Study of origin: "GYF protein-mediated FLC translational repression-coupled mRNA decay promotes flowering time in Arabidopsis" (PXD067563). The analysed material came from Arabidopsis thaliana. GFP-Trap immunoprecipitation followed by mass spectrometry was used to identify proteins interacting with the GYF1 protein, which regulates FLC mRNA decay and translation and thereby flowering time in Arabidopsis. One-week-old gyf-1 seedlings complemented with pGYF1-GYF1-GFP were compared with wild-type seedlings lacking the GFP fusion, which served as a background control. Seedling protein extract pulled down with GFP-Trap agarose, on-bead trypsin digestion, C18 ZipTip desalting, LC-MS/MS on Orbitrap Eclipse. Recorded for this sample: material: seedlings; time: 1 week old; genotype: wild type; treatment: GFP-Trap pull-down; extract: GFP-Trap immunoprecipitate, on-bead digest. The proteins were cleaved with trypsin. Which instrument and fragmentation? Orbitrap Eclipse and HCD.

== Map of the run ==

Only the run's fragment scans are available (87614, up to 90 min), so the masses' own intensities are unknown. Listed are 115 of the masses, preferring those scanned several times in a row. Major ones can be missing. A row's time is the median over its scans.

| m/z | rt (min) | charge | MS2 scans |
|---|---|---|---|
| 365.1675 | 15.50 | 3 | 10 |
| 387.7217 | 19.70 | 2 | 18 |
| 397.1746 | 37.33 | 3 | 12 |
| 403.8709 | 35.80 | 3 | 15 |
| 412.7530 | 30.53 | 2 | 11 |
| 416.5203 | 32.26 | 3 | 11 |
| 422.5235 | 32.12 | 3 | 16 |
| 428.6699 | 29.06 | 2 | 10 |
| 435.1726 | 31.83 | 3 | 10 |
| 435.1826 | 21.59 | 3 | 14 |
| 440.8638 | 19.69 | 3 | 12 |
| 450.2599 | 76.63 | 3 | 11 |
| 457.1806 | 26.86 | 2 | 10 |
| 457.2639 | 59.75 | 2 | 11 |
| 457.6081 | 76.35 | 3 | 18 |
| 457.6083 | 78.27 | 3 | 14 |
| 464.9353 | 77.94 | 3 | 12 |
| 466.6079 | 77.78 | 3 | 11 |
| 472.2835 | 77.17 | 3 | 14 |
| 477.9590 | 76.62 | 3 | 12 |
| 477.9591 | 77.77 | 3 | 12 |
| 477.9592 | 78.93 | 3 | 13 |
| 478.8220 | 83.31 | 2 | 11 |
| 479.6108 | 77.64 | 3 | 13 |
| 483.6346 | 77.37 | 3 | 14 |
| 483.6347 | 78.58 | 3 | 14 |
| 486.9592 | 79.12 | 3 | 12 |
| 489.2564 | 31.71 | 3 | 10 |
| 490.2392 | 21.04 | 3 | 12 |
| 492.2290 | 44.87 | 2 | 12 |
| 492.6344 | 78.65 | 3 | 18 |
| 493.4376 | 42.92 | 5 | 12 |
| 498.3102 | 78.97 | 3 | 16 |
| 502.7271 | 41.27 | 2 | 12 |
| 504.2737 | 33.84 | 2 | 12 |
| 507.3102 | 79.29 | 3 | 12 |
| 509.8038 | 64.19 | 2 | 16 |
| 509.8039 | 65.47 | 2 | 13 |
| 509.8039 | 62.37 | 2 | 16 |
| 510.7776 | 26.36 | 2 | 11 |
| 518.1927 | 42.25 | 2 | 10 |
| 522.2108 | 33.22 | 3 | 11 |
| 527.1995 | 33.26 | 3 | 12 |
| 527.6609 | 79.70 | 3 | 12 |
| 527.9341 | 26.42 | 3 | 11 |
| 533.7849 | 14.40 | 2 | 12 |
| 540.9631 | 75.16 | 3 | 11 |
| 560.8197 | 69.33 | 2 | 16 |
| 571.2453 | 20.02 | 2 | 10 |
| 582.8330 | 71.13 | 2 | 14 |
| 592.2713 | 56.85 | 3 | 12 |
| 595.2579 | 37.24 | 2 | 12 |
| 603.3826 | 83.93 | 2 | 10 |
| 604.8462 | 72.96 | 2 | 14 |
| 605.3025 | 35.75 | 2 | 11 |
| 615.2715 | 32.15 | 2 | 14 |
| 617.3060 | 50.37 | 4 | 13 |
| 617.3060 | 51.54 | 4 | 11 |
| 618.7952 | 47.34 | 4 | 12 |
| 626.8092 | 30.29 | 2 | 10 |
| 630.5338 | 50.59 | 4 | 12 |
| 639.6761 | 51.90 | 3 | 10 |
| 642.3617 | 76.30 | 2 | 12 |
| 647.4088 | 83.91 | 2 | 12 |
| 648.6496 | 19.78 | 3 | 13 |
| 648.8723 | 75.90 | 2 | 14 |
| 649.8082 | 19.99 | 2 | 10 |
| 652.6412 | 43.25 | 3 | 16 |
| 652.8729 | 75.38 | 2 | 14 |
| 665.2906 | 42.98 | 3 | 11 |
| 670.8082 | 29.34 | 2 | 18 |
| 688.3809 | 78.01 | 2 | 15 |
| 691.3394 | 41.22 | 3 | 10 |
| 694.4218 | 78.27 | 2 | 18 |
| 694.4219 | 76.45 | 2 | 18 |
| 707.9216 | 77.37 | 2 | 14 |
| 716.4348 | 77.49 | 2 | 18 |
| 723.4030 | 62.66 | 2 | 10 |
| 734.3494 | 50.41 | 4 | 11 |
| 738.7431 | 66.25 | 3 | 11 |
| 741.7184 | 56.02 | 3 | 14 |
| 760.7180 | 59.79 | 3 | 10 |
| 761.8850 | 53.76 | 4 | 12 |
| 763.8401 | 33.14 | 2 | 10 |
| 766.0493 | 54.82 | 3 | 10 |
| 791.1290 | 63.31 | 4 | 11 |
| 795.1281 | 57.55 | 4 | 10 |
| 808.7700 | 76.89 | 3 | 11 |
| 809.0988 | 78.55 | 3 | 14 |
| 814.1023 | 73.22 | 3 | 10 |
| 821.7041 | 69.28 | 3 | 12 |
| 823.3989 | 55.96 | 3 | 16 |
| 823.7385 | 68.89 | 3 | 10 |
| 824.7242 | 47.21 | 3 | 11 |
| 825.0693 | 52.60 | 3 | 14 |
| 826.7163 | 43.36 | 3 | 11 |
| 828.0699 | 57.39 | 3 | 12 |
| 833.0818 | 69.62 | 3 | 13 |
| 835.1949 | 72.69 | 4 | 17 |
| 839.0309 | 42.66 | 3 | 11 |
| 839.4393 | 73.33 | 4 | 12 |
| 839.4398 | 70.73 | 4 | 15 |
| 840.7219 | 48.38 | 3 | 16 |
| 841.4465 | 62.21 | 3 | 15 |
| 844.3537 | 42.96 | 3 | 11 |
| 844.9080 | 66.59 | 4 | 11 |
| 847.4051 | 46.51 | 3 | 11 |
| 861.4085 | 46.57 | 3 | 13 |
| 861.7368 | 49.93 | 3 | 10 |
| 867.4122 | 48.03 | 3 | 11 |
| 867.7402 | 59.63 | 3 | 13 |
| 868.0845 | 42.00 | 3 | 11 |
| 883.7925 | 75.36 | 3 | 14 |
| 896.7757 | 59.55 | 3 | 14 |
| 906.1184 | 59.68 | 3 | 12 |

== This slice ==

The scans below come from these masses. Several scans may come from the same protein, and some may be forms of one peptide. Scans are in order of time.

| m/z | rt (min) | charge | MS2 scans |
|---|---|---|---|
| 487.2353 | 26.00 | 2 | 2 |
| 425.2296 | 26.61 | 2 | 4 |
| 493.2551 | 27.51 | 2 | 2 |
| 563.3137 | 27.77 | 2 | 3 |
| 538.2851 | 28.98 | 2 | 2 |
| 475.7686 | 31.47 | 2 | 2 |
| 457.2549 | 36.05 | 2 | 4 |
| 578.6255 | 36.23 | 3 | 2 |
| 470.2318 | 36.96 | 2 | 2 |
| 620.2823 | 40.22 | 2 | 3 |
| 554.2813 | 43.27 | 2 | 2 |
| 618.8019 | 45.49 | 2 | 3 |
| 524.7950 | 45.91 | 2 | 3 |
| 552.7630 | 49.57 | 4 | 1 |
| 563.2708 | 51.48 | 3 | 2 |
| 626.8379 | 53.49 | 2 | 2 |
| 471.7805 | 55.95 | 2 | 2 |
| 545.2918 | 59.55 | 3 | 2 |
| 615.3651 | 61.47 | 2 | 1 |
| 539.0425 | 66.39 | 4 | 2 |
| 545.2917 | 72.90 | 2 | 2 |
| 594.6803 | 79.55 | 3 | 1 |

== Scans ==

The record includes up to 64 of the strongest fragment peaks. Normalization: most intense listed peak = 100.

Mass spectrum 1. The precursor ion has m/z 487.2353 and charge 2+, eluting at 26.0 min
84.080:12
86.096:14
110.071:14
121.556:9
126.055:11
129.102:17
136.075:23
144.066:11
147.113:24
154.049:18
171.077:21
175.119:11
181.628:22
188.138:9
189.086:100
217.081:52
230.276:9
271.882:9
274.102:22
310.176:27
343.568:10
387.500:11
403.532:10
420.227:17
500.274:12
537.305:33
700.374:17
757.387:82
Annotated peaks:
147.113: y1 +K
310.176: y2 +Y
537.305: y5 +GGL
700.374: y6 +Y
757.387: y7 +G
217.081: b2 +SE
274.102: b3 +G
129.102: y1-H2O
189.086: a2
84.080: K-NH3 immonium
86.096: L/I immonium
136.075: Y immonium
Top hit: SEGYGGLYK (99%)
Protein: Mitochondrial phosphate carrier protein 3, mitochondrial (MPT3, Q9FMU6)

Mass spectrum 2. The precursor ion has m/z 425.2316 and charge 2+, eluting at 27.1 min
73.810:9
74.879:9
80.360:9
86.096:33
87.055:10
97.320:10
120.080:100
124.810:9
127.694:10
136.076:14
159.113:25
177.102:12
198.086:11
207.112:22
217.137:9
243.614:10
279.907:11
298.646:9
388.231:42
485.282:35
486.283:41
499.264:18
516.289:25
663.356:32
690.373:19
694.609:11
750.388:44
Annotated peaks:
388.231: y4
516.289: y5 +Q
663.356: y6 +F
750.388: y7 +S
499.264: y5-NH3
159.113: a2
120.080: F immonium
Top hit: VSFQGVGR (90%)
Protein: Plant UBX domain-containing protein 3 (PUX3, Q9SUG6) (or a close relative)

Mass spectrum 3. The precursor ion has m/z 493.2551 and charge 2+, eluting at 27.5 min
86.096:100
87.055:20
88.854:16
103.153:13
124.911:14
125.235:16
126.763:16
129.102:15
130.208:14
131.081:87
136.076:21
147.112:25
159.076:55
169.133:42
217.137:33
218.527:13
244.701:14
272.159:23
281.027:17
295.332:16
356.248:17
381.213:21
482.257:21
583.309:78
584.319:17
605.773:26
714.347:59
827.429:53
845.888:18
Annotated peaks:
147.112: y1 +K
381.213: y3 +AY
482.257: y4 +T
583.309: y5 +T
714.347: y6 +M
827.429: y7 +L
159.076: b2 +SA
272.159: b3 +L
129.102: y1-H2O
131.081: a2
86.096: L/I immonium
136.076: Y immonium
Top hit: SALMTTAYK (99%)
Protein: Subtilisin-like protease SBT1.7 (SBT1.7, O65351)

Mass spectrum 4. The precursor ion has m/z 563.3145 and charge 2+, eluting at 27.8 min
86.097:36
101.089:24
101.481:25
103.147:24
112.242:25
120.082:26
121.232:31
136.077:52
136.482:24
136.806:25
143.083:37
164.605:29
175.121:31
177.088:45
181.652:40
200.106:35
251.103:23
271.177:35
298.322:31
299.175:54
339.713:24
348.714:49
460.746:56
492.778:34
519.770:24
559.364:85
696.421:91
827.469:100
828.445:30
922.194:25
Annotated peaks:
175.121: y1 +R
559.364: y5
696.421: y6 +H
348.714: y6++
827.469: y7 +M
143.083: b2 +AA
200.106: b3 +G
299.175: b4 +V
271.177: y2-NH3
339.713: y6-H2O++
86.097: L/I immonium
Top hit: AAGVMHTVALR (99%)
Protein: Plastidial pyruvate kinase 2 (PKP2, Q9FLW9)

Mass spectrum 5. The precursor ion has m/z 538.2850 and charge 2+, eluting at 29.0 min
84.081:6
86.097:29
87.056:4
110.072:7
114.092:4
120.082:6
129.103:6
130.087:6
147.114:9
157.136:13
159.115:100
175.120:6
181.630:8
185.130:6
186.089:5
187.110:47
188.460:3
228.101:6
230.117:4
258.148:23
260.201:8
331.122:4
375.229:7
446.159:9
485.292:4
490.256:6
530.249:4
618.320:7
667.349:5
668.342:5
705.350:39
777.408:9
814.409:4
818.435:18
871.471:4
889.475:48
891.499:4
Annotated peaks:
147.114: y1 +K
260.201: y2 +I
818.435: y7
889.475: y8 +A
187.110: b2 +VS
258.148: b3 +A
129.103: y1-H2O
130.087: y1-NH3
871.471: y8-H2O
159.115: a2
84.081: K-NH3 immonium
86.097: L/I immonium
87.056: N immonium
Top hit: VSAVNESEIK (90%)
Protein: Putative ubiquitin carboxyl-terminal hydrolase 11 (UBP11, Q9MAQ3)

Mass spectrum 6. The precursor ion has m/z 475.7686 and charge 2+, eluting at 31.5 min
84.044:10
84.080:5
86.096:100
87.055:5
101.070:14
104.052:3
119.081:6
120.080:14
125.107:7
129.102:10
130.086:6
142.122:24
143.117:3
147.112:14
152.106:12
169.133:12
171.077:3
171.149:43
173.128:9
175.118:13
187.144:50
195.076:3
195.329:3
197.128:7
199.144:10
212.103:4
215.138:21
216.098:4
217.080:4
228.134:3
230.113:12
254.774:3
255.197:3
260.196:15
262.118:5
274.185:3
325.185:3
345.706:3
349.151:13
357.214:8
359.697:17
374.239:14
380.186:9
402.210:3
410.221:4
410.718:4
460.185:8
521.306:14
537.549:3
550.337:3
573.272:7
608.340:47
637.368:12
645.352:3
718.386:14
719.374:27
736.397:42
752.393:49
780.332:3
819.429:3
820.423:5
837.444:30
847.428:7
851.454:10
Annotated peaks:
147.112: y1 +K
260.196: y2 +L
374.239: y3 +N
521.306: y4 +F
608.340: y5 +S
736.397: y6 +Q
837.444: y7 +T
215.138: b2 +LT
129.102: y1-H2O
130.086: y1-NH3
357.214: y3-NH3
718.386: y6-H2O
719.374: y6-NH3
359.697: y6-H2O++
819.429: y7-H2O
820.423: y7-NH3
410.221: y7-H2O++
197.128: b2-H2O
325.185: b3-H2O
187.144: a2
212.103: int. TQ-H2O
216.098: int. QS
228.134: int. NL
230.113: int. TQ
262.118: int. FN
349.151: int. SFN
84.044: Q-NH3 immonium
84.080: K-NH3 immonium
86.096: L/I immonium
87.055: N immonium
101.070: Q immonium
120.080: F immonium
Top hit: LTQSFNLK (99%)
Protein: Glutamine-dependent NAD(+) synthetase (At1g55090, Q9C723)

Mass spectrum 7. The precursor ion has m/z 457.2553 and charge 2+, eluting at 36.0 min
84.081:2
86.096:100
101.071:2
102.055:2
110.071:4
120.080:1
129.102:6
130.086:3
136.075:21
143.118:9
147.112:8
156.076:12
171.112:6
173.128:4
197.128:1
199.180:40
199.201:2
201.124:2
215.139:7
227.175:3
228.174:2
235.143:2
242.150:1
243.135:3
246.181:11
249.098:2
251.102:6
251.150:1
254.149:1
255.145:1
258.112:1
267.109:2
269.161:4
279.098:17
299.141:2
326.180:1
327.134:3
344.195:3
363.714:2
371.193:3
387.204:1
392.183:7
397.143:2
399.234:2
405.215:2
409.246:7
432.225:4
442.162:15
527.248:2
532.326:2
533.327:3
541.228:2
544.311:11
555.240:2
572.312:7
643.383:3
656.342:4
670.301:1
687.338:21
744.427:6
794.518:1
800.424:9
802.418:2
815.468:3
Annotated peaks:
147.112: y1 +K
246.181: y2 +V
409.246: y3 +Y
572.312: y4 +Y
687.338: y5 +D
800.424: y6 +I
227.175: b2 +LI
129.102: y1-H2O
130.086: y1-NH3
228.174: y2-H2O
670.301: y5-NH3
199.180: a2
251.102: int. DY-CO
279.098: int. DY
299.141: int. YY-CO
327.134: int. YY
392.183: int. IDY
442.162: int. DYY
541.228: int. DYYV
84.081: K-NH3 immonium
86.096: L/I immonium
136.075: Y immonium
Top hit: LIDYYVK (99%)
Protein: Sedoheptulose-1,7-bisphosphatase, chloroplastic (At3g55800, P46283)

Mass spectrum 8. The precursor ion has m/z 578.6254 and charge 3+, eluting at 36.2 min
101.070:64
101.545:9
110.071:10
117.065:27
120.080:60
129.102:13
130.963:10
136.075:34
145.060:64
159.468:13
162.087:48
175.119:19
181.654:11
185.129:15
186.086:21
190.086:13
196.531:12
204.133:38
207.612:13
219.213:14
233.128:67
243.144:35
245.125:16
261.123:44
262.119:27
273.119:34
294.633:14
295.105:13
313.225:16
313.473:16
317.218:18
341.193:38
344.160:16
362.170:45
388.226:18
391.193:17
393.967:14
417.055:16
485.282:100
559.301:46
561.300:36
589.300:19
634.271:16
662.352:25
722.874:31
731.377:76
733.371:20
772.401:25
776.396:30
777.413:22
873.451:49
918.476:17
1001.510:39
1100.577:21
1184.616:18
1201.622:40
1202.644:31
Annotated peaks:
204.133: y2 +GK
341.193: y3 +H
559.301: y5 +FA
772.401: y7 +NV
873.451: y8 +T
1001.510: y9 +Q
1100.577: y10 +V
1201.622: y11 +T
731.377: y13++ +PY
145.060: b2 +SG
273.119: b3 +Q
634.271: b6 +PYT
129.102: y1-H2O
1184.616: y11-NH3
722.874: y13-NH3++
117.065: a2
245.125: a3
186.086: int. GQ
233.128: int. PY-CO
261.123: int. PY
344.160: int. PYT-H2O
362.170: int. PYT
101.070: Q immonium
110.071: H immonium
120.080: F immonium
136.075: Y immonium
Top hit: SGQPYTVQTNVFAHGK (99%)
Protein: Probable xyloglucan endotransglucosylase/hydrolase protein 7 (XTH7, Q8LER3)

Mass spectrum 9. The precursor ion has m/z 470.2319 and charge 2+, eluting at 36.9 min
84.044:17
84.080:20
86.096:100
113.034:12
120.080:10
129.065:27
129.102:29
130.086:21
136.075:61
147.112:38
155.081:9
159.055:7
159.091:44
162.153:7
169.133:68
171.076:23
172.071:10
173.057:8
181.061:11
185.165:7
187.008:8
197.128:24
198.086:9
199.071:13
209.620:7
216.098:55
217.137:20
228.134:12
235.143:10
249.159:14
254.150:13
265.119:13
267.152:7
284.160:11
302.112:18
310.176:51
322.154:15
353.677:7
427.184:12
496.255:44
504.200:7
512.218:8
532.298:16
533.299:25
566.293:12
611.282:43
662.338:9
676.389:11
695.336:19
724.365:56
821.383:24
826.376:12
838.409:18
Annotated peaks:
147.112: y1 +K
310.176: y2 +Y
496.255: y3 +W
611.282: y4 +D
724.365: y5 +L
838.409: y6 +N
216.098: b2 +TN
129.102: y1-H2O
130.086: y1-NH3
353.677: y5-H2O++
821.383: y6-NH3
198.086: b2-H2O
199.071: b2-NH3
427.184: b4-NH3
228.134: int. NL
302.112: int. DW
84.080: K-NH3 immonium
86.096: L/I immonium
136.075: Y immonium
159.091: W immonium
Top hit: TNLDWYK (99%)
Protein: Elongation factor 1-alpha 1 (A1, P0DH99)

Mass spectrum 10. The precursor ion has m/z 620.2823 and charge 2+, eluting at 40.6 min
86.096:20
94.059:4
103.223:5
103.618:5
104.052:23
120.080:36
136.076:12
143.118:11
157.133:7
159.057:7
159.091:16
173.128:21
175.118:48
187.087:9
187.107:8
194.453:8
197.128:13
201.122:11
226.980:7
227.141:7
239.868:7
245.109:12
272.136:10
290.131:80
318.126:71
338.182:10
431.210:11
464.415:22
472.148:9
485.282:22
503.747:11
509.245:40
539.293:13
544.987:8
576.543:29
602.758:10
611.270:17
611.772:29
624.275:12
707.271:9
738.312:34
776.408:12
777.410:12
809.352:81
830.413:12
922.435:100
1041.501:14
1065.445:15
Annotated peaks:
175.118: y1 +R
338.182: y2 +Y
509.245: y4 +GN
624.275: y5 +D
738.312: y6 +N
809.352: y7 +A
922.435: y8 +L
318.126: b2 +MW
431.210: b3 +L
1065.445: b9
290.131: a2
611.270: precursor-H2O++
611.772: precursor-NH3++
86.096: L/I immonium
104.052: M immonium
136.076: Y immonium
159.091: W immonium
Top hit: MWLANDGNYR (99%)
Protein: Glutamine-dependent NAD(+) synthetase (At1g55090, Q9C723)

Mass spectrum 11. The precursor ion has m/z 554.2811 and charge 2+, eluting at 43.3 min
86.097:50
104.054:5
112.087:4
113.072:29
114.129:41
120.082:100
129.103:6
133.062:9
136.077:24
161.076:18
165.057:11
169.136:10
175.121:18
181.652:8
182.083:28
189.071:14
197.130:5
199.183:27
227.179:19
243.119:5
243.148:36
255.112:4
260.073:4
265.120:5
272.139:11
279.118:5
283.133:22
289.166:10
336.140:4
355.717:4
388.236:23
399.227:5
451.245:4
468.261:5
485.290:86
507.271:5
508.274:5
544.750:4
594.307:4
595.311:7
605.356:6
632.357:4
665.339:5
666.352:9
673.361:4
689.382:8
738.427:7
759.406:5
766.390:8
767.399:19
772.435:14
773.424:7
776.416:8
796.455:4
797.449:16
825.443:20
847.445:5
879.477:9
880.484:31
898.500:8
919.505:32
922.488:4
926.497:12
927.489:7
Annotated peaks:
182.083: y1 +Y
283.133: y2 +T
673.361: y5 +K[+42.0470]GY
772.435: y6 +V
919.505: y7 +F
189.071: b2 +GM
336.140: b3 +F
605.356: b5 +VK[+42.0470]
825.443: b7 +GY
926.497: b8 +T
265.120: y2-H2O
451.245: y7-H2O++
161.076: a2
797.449: a7
898.500: a8
104.054: M immonium
120.082: F immonium
136.077: Y immonium
Top hit: GMFVK[+42.0470]GYTY (90%)
Protein: Fructose-bisphosphate aldolase 1, chloroplastic (FBA1, Q9SJU4) (or a close relative)

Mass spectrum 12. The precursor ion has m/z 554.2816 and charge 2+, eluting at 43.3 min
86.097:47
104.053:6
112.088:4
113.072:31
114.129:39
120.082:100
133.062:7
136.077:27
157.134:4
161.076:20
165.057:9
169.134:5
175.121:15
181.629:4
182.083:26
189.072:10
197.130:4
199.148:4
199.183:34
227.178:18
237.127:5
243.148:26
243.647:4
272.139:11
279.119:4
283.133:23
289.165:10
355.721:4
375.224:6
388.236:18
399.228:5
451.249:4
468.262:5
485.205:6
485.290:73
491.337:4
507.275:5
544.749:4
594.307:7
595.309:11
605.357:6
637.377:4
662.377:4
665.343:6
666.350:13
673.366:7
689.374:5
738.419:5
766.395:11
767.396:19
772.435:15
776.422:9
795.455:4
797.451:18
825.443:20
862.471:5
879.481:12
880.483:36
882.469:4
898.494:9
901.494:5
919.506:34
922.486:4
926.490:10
The same precursor as scan 11 and at about the same time. Recurring here: scan 11's b5, b7, b8, y1, y2, y5, y6 and y7.
Annotated peaks:
182.083: y1 +Y
283.133: y2 +T
673.366: y5 +K[+42.0470]GY
772.435: y6 +V
919.506: y7 +F
189.072: b2 +GM
605.357: b5 +FVK[+42.0470]
662.377: b6 +G
825.443: b7 +Y
926.490: b8 +T
485.205: y4-H2O
901.494: y7-H2O
451.249: y7-H2O++
161.076: a2
797.451: a7
898.494: a8
104.053: M immonium
120.082: F immonium
136.077: Y immonium
Top hit: GMFVK[+42.0470]GYTY (90%)
Protein: Fructose-bisphosphate aldolase 1, chloroplastic (FBA1, Q9SJU4) (or a close relative)

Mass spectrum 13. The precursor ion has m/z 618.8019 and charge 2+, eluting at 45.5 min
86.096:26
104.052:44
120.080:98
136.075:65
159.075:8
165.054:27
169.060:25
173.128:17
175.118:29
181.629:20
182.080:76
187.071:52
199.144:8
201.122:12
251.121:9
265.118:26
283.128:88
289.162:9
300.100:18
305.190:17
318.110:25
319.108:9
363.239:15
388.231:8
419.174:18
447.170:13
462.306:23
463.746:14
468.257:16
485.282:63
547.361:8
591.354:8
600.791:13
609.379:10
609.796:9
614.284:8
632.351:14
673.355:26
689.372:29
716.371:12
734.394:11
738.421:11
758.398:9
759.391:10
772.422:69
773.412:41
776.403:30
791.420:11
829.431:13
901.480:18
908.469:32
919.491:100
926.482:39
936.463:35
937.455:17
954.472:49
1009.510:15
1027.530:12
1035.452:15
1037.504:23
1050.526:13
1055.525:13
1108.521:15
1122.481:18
Against scan 12, this peptide measures about 129.04 Da heavier. The peaks in common include that scan's y1, y2, y5, y6 and y7. Moved by the same mass: scan 12's b2 to 318.110 (b3 here), b5 to 734.394 (b6 here), b6 to 791.420 (b7 here), b7 to 954.472 (b8 here), b8 to 1055.525 (b9 here).
Annotated peaks:
182.080: y1 +Y
283.128: y2 +T
673.355: y5 +K[+42.0470]GY
772.422: y6 +V
919.491: y7 +F
1050.526: y8 +M
187.071: b2 +EG
318.110: b3 +M
734.394: b6 +FVK[+42.0470]
791.420: b7 +G
954.472: b8 +Y
1055.525: b9 +T
265.118: y2-H2O
901.480: y7-H2O
169.060: b2-H2O
300.100: b3-H2O
447.170: b4-H2O
716.371: b6-H2O
936.463: b8-H2O
937.455: b8-NH3
1037.504: b9-H2O
159.075: a2
926.482: a8
1027.530: a9
609.796: precursor-H2O++
104.052: M immonium
120.080: F immonium
136.075: Y immonium
Top hit: EGMFVK[+42.0470]GYTY (90%)
Protein: Fructose-bisphosphate aldolase 1, chloroplastic (FBA1, Q9SJU4) (or a close relative)

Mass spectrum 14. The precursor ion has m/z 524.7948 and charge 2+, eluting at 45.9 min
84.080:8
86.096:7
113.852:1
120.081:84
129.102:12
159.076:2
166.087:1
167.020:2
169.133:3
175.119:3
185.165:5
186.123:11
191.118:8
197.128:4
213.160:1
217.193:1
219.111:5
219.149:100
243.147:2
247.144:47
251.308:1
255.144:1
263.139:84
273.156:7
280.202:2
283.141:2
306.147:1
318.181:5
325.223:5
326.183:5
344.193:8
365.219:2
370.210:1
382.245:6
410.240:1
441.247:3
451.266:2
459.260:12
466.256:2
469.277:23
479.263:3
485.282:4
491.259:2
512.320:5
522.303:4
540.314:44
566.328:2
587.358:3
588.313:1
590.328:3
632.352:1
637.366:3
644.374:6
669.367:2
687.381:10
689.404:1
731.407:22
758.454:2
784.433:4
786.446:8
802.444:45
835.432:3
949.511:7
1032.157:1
Annotated peaks:
166.087: y1 +F
263.139: y2 +P
459.260: y4 +PV
587.358: y5 +K
644.374: y6 +G
731.407: y7 +S
802.444: y8 +A
949.511: y9 +F
247.144: b2 +VF
318.181: b3 +A
590.328: b6 +SGK
687.381: b7 +P
344.193: b7++
786.446: b8 +V
441.247: y4-H2O
784.433: y8-H2O
466.256: y9-H2O++
669.367: b7-H2O
219.149: a2
758.454: a8
159.076: int. AS
169.133: int. PV-CO
186.123: int. GK
191.118: int. FA-CO
197.128: int. PV
219.111: int. FA
255.144: int. SGK-H2O
273.156: int. SGK
306.147: int. FAS
325.223: int. KPV
370.210: int. SGKP
382.245: int. GKPV
84.080: K-NH3 immonium
120.081: F immonium
Top hit: VFASGKPVPF (99%)
Protein: Glycine dehydrogenase (decarboxylating) 1, mitochondrial (GLDP1, Q94B78)

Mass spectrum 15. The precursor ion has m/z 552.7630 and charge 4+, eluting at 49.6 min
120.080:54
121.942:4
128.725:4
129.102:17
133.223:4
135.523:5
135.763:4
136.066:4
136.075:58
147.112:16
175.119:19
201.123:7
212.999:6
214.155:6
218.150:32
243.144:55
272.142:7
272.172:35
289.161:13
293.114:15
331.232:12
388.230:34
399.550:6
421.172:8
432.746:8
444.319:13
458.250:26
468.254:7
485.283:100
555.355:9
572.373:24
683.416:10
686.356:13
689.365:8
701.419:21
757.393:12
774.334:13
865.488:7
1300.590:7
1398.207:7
Annotated peaks: nothing assigned
Top hit: unassigned

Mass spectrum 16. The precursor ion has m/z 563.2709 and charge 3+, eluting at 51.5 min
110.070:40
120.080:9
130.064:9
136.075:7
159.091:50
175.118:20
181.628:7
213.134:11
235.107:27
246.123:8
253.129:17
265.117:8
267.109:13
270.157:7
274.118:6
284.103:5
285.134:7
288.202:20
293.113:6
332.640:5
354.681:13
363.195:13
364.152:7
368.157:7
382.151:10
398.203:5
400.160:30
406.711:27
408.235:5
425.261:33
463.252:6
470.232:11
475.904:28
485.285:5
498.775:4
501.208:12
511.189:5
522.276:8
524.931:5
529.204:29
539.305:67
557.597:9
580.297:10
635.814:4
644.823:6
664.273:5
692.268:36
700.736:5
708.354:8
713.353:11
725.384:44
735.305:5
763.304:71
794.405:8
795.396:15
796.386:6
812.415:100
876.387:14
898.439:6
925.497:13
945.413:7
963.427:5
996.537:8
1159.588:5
Annotated peaks:
175.118: y1 +R
288.202: y2 +L
425.261: y3 +H
213.134: y3++
539.305: y4 +N
270.157: y4++
725.384: y5 +W
363.195: y5++
812.415: y6 +S
406.711: y6++
925.497: y7 +I
463.252: y7++
996.537: y8 +A
498.775: y8++
1159.588: y9 +Y
580.297: y9++
644.823: y10++ +E
713.353: y11++ +H
475.904: y11+++
524.931: y12+++ +F
400.160: b3 +DFH
529.204: b4 +E
692.268: b5 +Y
763.304: b6 +A
382.151: b6++
876.387: b7 +I
963.427: b8 +S
408.235: y3-NH3
522.276: y4-NH3
708.354: y5-NH3
354.681: y5-NH3++
794.405: y6-H2O
795.396: y6-NH3
398.203: y6-NH3++
635.814: y10-H2O++
511.189: b4-H2O
945.413: b8-H2O
235.107: a2
501.208: a4
664.273: a5
735.305: a6
557.597: precursor-NH3+++
246.123: int. SW-CO
265.117: int. EY-CO
267.109: int. HE
274.118: int. SW
285.134: int. FH
293.113: int. EY
364.152: int. EYA
110.070: H immonium
120.080: F immonium
136.075: Y immonium
159.091: W immonium
Top hit: DFHEYAISWNHLR (99%)
Protein: Probable xyloglucan endotransglucosylase/hydrolase protein 7 (XTH7, Q8LER3)

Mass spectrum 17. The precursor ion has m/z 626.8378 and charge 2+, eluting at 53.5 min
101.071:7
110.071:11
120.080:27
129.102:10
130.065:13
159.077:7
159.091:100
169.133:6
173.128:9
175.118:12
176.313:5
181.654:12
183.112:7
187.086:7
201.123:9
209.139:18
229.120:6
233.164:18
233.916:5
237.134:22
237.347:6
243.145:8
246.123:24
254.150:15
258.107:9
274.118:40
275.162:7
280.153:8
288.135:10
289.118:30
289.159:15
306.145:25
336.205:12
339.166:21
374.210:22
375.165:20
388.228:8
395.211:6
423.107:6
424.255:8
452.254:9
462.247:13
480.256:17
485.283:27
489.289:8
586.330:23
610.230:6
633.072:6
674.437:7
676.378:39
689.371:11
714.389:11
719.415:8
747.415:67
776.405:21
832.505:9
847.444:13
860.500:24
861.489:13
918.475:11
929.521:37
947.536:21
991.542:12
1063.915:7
Annotated peaks:
306.145: y2 +WT
237.134: b2 +HV
336.205: b3 +V
480.256: b5 +GS
289.159: b6++ +P
676.378: b7 +V
747.415: b8 +A
374.210: b8++
860.500: b9 +I
947.536: b10 +S
288.135: y2-H2O
375.165: y3-H2O
462.247: b5-H2O
280.153: b6-H2O++
929.521: b10-H2O
209.139: a2
719.415: a8
832.505: a9
173.128: int. IS-CO
183.112: int. IS-H2O
201.123: int. IS
246.123: int. SW-CO
274.118: int. SW
110.071: H immonium
159.091: W immonium
Top hit: HVVGSPVAISWT (99%)
Protein: Subtilisin-like protease SBT1.7 (SBT1.7, O65351)

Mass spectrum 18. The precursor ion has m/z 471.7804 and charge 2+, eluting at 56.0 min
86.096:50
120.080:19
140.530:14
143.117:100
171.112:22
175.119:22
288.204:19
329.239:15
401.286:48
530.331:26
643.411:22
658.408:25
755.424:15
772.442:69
Annotated peaks:
175.119: y1 +R
288.204: y2 +I
401.286: y3 +L
658.408: y5 +WA
772.442: y6 +N
171.112: b2 +GI
755.424: y6-NH3
143.117: a2
86.096: L/I immonium
Top hit: GINWALIR (50%); GLNWALIR (50%)
The I/L forms fit the peaks equally well.
Protein: Serine/threonine-protein kinase KIPK1 (KIPK1, Q9LFA2) (or a close relative)

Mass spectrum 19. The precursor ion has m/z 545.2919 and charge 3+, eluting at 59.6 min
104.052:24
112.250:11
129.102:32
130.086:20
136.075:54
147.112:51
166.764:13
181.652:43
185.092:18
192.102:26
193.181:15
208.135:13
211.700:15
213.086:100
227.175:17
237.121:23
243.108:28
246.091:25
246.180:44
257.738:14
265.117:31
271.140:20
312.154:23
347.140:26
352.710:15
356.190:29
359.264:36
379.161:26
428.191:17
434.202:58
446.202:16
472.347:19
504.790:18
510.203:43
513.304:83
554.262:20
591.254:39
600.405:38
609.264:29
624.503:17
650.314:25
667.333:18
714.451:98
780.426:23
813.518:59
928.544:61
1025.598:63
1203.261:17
Annotated peaks:
147.112: y1 +K
246.180: y2 +V
359.264: y3 +I
472.347: y4 +I
600.405: y5 +Q
714.451: y6 +N
813.518: y7 +V
928.544: y8 +D
1025.598: y9 +P
513.304: y9++
265.117: b2 +YT
379.161: b4 +GG
510.203: b5 +M
609.264: b6 +V
129.102: y1-H2O
130.086: y1-NH3
504.790: y9-NH3++
591.254: b6-H2O
237.121: a2
185.092: int. PD-CO
213.086: int. PD
227.175: int. II
243.108: int. NQ
246.091: int. GGM
312.154: int. VPD
347.140: int. TGGM
356.190: int. NQI
104.052: M immonium
136.075: Y immonium
Top hit: YTGGMVPDVNQIIVK (99%)
Protein: Sedoheptulose-1,7-bisphosphatase, chloroplastic (At3g55800, P46283)

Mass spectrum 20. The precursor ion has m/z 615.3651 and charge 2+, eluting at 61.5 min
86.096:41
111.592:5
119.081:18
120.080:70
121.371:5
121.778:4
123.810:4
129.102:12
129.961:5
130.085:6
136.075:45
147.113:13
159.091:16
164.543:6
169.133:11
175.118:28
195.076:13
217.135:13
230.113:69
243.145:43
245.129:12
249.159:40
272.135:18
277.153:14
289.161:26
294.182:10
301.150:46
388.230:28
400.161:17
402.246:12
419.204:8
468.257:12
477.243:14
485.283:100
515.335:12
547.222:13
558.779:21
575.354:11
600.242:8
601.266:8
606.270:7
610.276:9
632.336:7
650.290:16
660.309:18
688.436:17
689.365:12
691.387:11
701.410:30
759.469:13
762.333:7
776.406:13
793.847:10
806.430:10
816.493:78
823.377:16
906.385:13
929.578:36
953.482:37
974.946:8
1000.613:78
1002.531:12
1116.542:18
Annotated peaks:
175.118: y1 +R
575.354: y5
688.436: y6 +I
759.469: y7 +A
816.493: y8 +G
929.578: y9 +L
1000.613: y10 +A
230.113: b2 +TQ
301.150: b3 +A
86.096: L/I immonium
Top hit: TQALGAISSLIR (99%)
Protein: F3L24.22 protein (F3L24.22, Q9SR28)

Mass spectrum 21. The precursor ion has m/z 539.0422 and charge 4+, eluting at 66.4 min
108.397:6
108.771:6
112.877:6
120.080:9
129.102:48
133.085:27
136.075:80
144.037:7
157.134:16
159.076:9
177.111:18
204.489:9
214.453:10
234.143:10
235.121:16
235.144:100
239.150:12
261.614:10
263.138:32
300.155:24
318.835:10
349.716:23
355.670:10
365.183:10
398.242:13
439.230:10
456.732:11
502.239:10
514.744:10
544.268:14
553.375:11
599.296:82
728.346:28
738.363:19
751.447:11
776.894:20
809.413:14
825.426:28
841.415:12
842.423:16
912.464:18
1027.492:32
Annotated peaks:
234.143: y2 +SK
365.183: y3 +M
502.239: y4 +H
599.296: y5 +P
300.155: y5++
728.346: y6 +E
841.415: y7 +L
912.464: y8 +A
456.732: y8++
1027.492: y9 +D
776.894: y14++
825.426: y15++ +P
263.138: b2 +YV
349.716: b6++
398.242: b7++ +P
129.102: y1-H2O
355.670: y6-H2O++
235.144: a2
235.121: int. PH
439.230: int. PPPF
120.080: F immonium
136.075: Y immonium
Top hit: YVLKPPPFALDALEPHMSK (99%)
Protein: Superoxide dismutase [Fe] 1, chloroplastic (FSD1, P21276)

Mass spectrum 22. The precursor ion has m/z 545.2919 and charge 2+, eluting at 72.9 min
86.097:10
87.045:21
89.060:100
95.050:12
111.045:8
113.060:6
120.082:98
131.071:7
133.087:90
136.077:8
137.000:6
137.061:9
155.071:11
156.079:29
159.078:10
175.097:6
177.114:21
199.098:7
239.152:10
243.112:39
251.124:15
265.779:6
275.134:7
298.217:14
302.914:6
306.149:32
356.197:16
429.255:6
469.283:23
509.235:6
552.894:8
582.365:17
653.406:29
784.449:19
Annotated peaks:
156.079: y1 +H
243.112: y2 +S
356.197: y3 +L
469.283: y4 +L
582.365: y5 +I
653.406: y6 +A
784.449: y7 +M
159.078: b2 +TG
306.149: b3 +F
298.217: int. AIL
429.255: int. MAIL
86.097: L/I immonium
120.082: F immonium
Top hit: TGFMAILLSH (99%)
Protein: Plastidial pyruvate kinase 2 (PKP2, Q9FLW9)

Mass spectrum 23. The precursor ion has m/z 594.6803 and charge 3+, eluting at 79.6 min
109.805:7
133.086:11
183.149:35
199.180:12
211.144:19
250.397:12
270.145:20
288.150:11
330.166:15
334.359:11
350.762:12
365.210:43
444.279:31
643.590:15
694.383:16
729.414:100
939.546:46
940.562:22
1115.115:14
Annotated peaks:
444.279: y4
729.414: y7 +PST
365.210: y7++
939.546: y9 +PL
288.150: b3 +SSL
270.145: b3-H2O
183.149: int. LP-CO
211.144: int. LP
330.166: int. LTD
Top hit: SSLLTDLLPLPSTPISK (90%)
Protein: Peroxidase 31 (PER31, Q9LHA7)

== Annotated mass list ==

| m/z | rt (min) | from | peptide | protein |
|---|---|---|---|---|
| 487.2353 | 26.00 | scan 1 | SEGYGGLYK | MPT3 |
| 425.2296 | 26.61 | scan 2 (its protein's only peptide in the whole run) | VSFQGVGR | PUX3 (or a close relative) (rests on one peptide) |
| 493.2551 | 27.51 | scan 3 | SALMTTAYK | SBT1.7 |
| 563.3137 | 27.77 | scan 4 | AAGVMHTVALR | PKP2 |
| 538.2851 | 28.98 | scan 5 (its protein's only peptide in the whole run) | VSAVNESEIK | UBP11 (rests on one peptide) |
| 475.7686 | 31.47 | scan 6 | LTQSFNLK | At1g55090 |
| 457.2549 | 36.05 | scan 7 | LIDYYVK | At3g55800 |
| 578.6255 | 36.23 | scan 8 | SGQPYTVQTNVFAHGK | XTH7 |
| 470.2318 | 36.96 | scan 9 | TNLDWYK | A1 |
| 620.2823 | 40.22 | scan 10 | MWLANDGNYR | At1g55090 |
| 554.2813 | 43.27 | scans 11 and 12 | GMFVK[+42.0470]GYTY | FBA1 (or a close relative) |
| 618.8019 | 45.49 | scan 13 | EGMFVK[+42.0470]GYTY | FBA1 (or a close relative) |
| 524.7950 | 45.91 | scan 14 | VFASGKPVPF | GLDP1 |
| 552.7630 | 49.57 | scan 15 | unknown | - |
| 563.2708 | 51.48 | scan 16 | DFHEYAISWNHLR | XTH7 |
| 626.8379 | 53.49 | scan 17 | HVVGSPVAISWT | SBT1.7 |
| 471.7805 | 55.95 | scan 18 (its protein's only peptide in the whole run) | GINWALIR (I or L uncertain) | KIPK1 (or a close relative) (rests on one peptide) |
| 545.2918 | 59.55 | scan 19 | YTGGMVPDVNQIIVK | At3g55800 |
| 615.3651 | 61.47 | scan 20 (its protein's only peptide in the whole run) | TQALGAISSLIR | F3L24.22 (rests on one peptide) |
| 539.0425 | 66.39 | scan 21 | YVLKPPPFALDALEPHMSK | FSD1 |
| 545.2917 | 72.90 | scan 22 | TGFMAILLSH | PKP2 |
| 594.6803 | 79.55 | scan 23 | SSLLTDLLPLPSTPISK | PER31 |

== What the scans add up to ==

- Scans 3 and 17: 2 peptides of Subtilisin-like protease SBT1.7 (SBT1.7, O65351). These scans cover residues 569-577 and 746-757 of its 757 residues.
- Scans 4 and 22: 2 peptides of Plastidial pyruvate kinase 2 (PKP2, Q9FLW9). These scans cover residues 429-439 and 486-495 of its 579 residues.
- Scans 6 and 10: 2 peptides of Glutamine-dependent NAD(+) synthetase (At1g55090, Q9C723). These scans cover residues 114-123 and 306-313 of its 725 residues.
- Scans 7 and 19: 2 peptides of Sedoheptulose-1,7-bisphosphatase, chloroplastic (At3g55800, P46283). These scans cover residues 278-284 and 291-305 of its 393 residues.
- Scans 8 and 16: 2 peptides of Probable xyloglucan endotransglucosylase/hydrolase protein 7 (XTH7, Q8LER3). These scans cover residues 119-134 and 150-162 of its 293 residues.
- Scans 11, 12 and 13: 2 peptides of Fructose-bisphosphate aldolase 1, chloroplastic (FBA1, Q9SJU4). These scans cover residues 390-399 of its 399 residues. Each could also come from a close relative.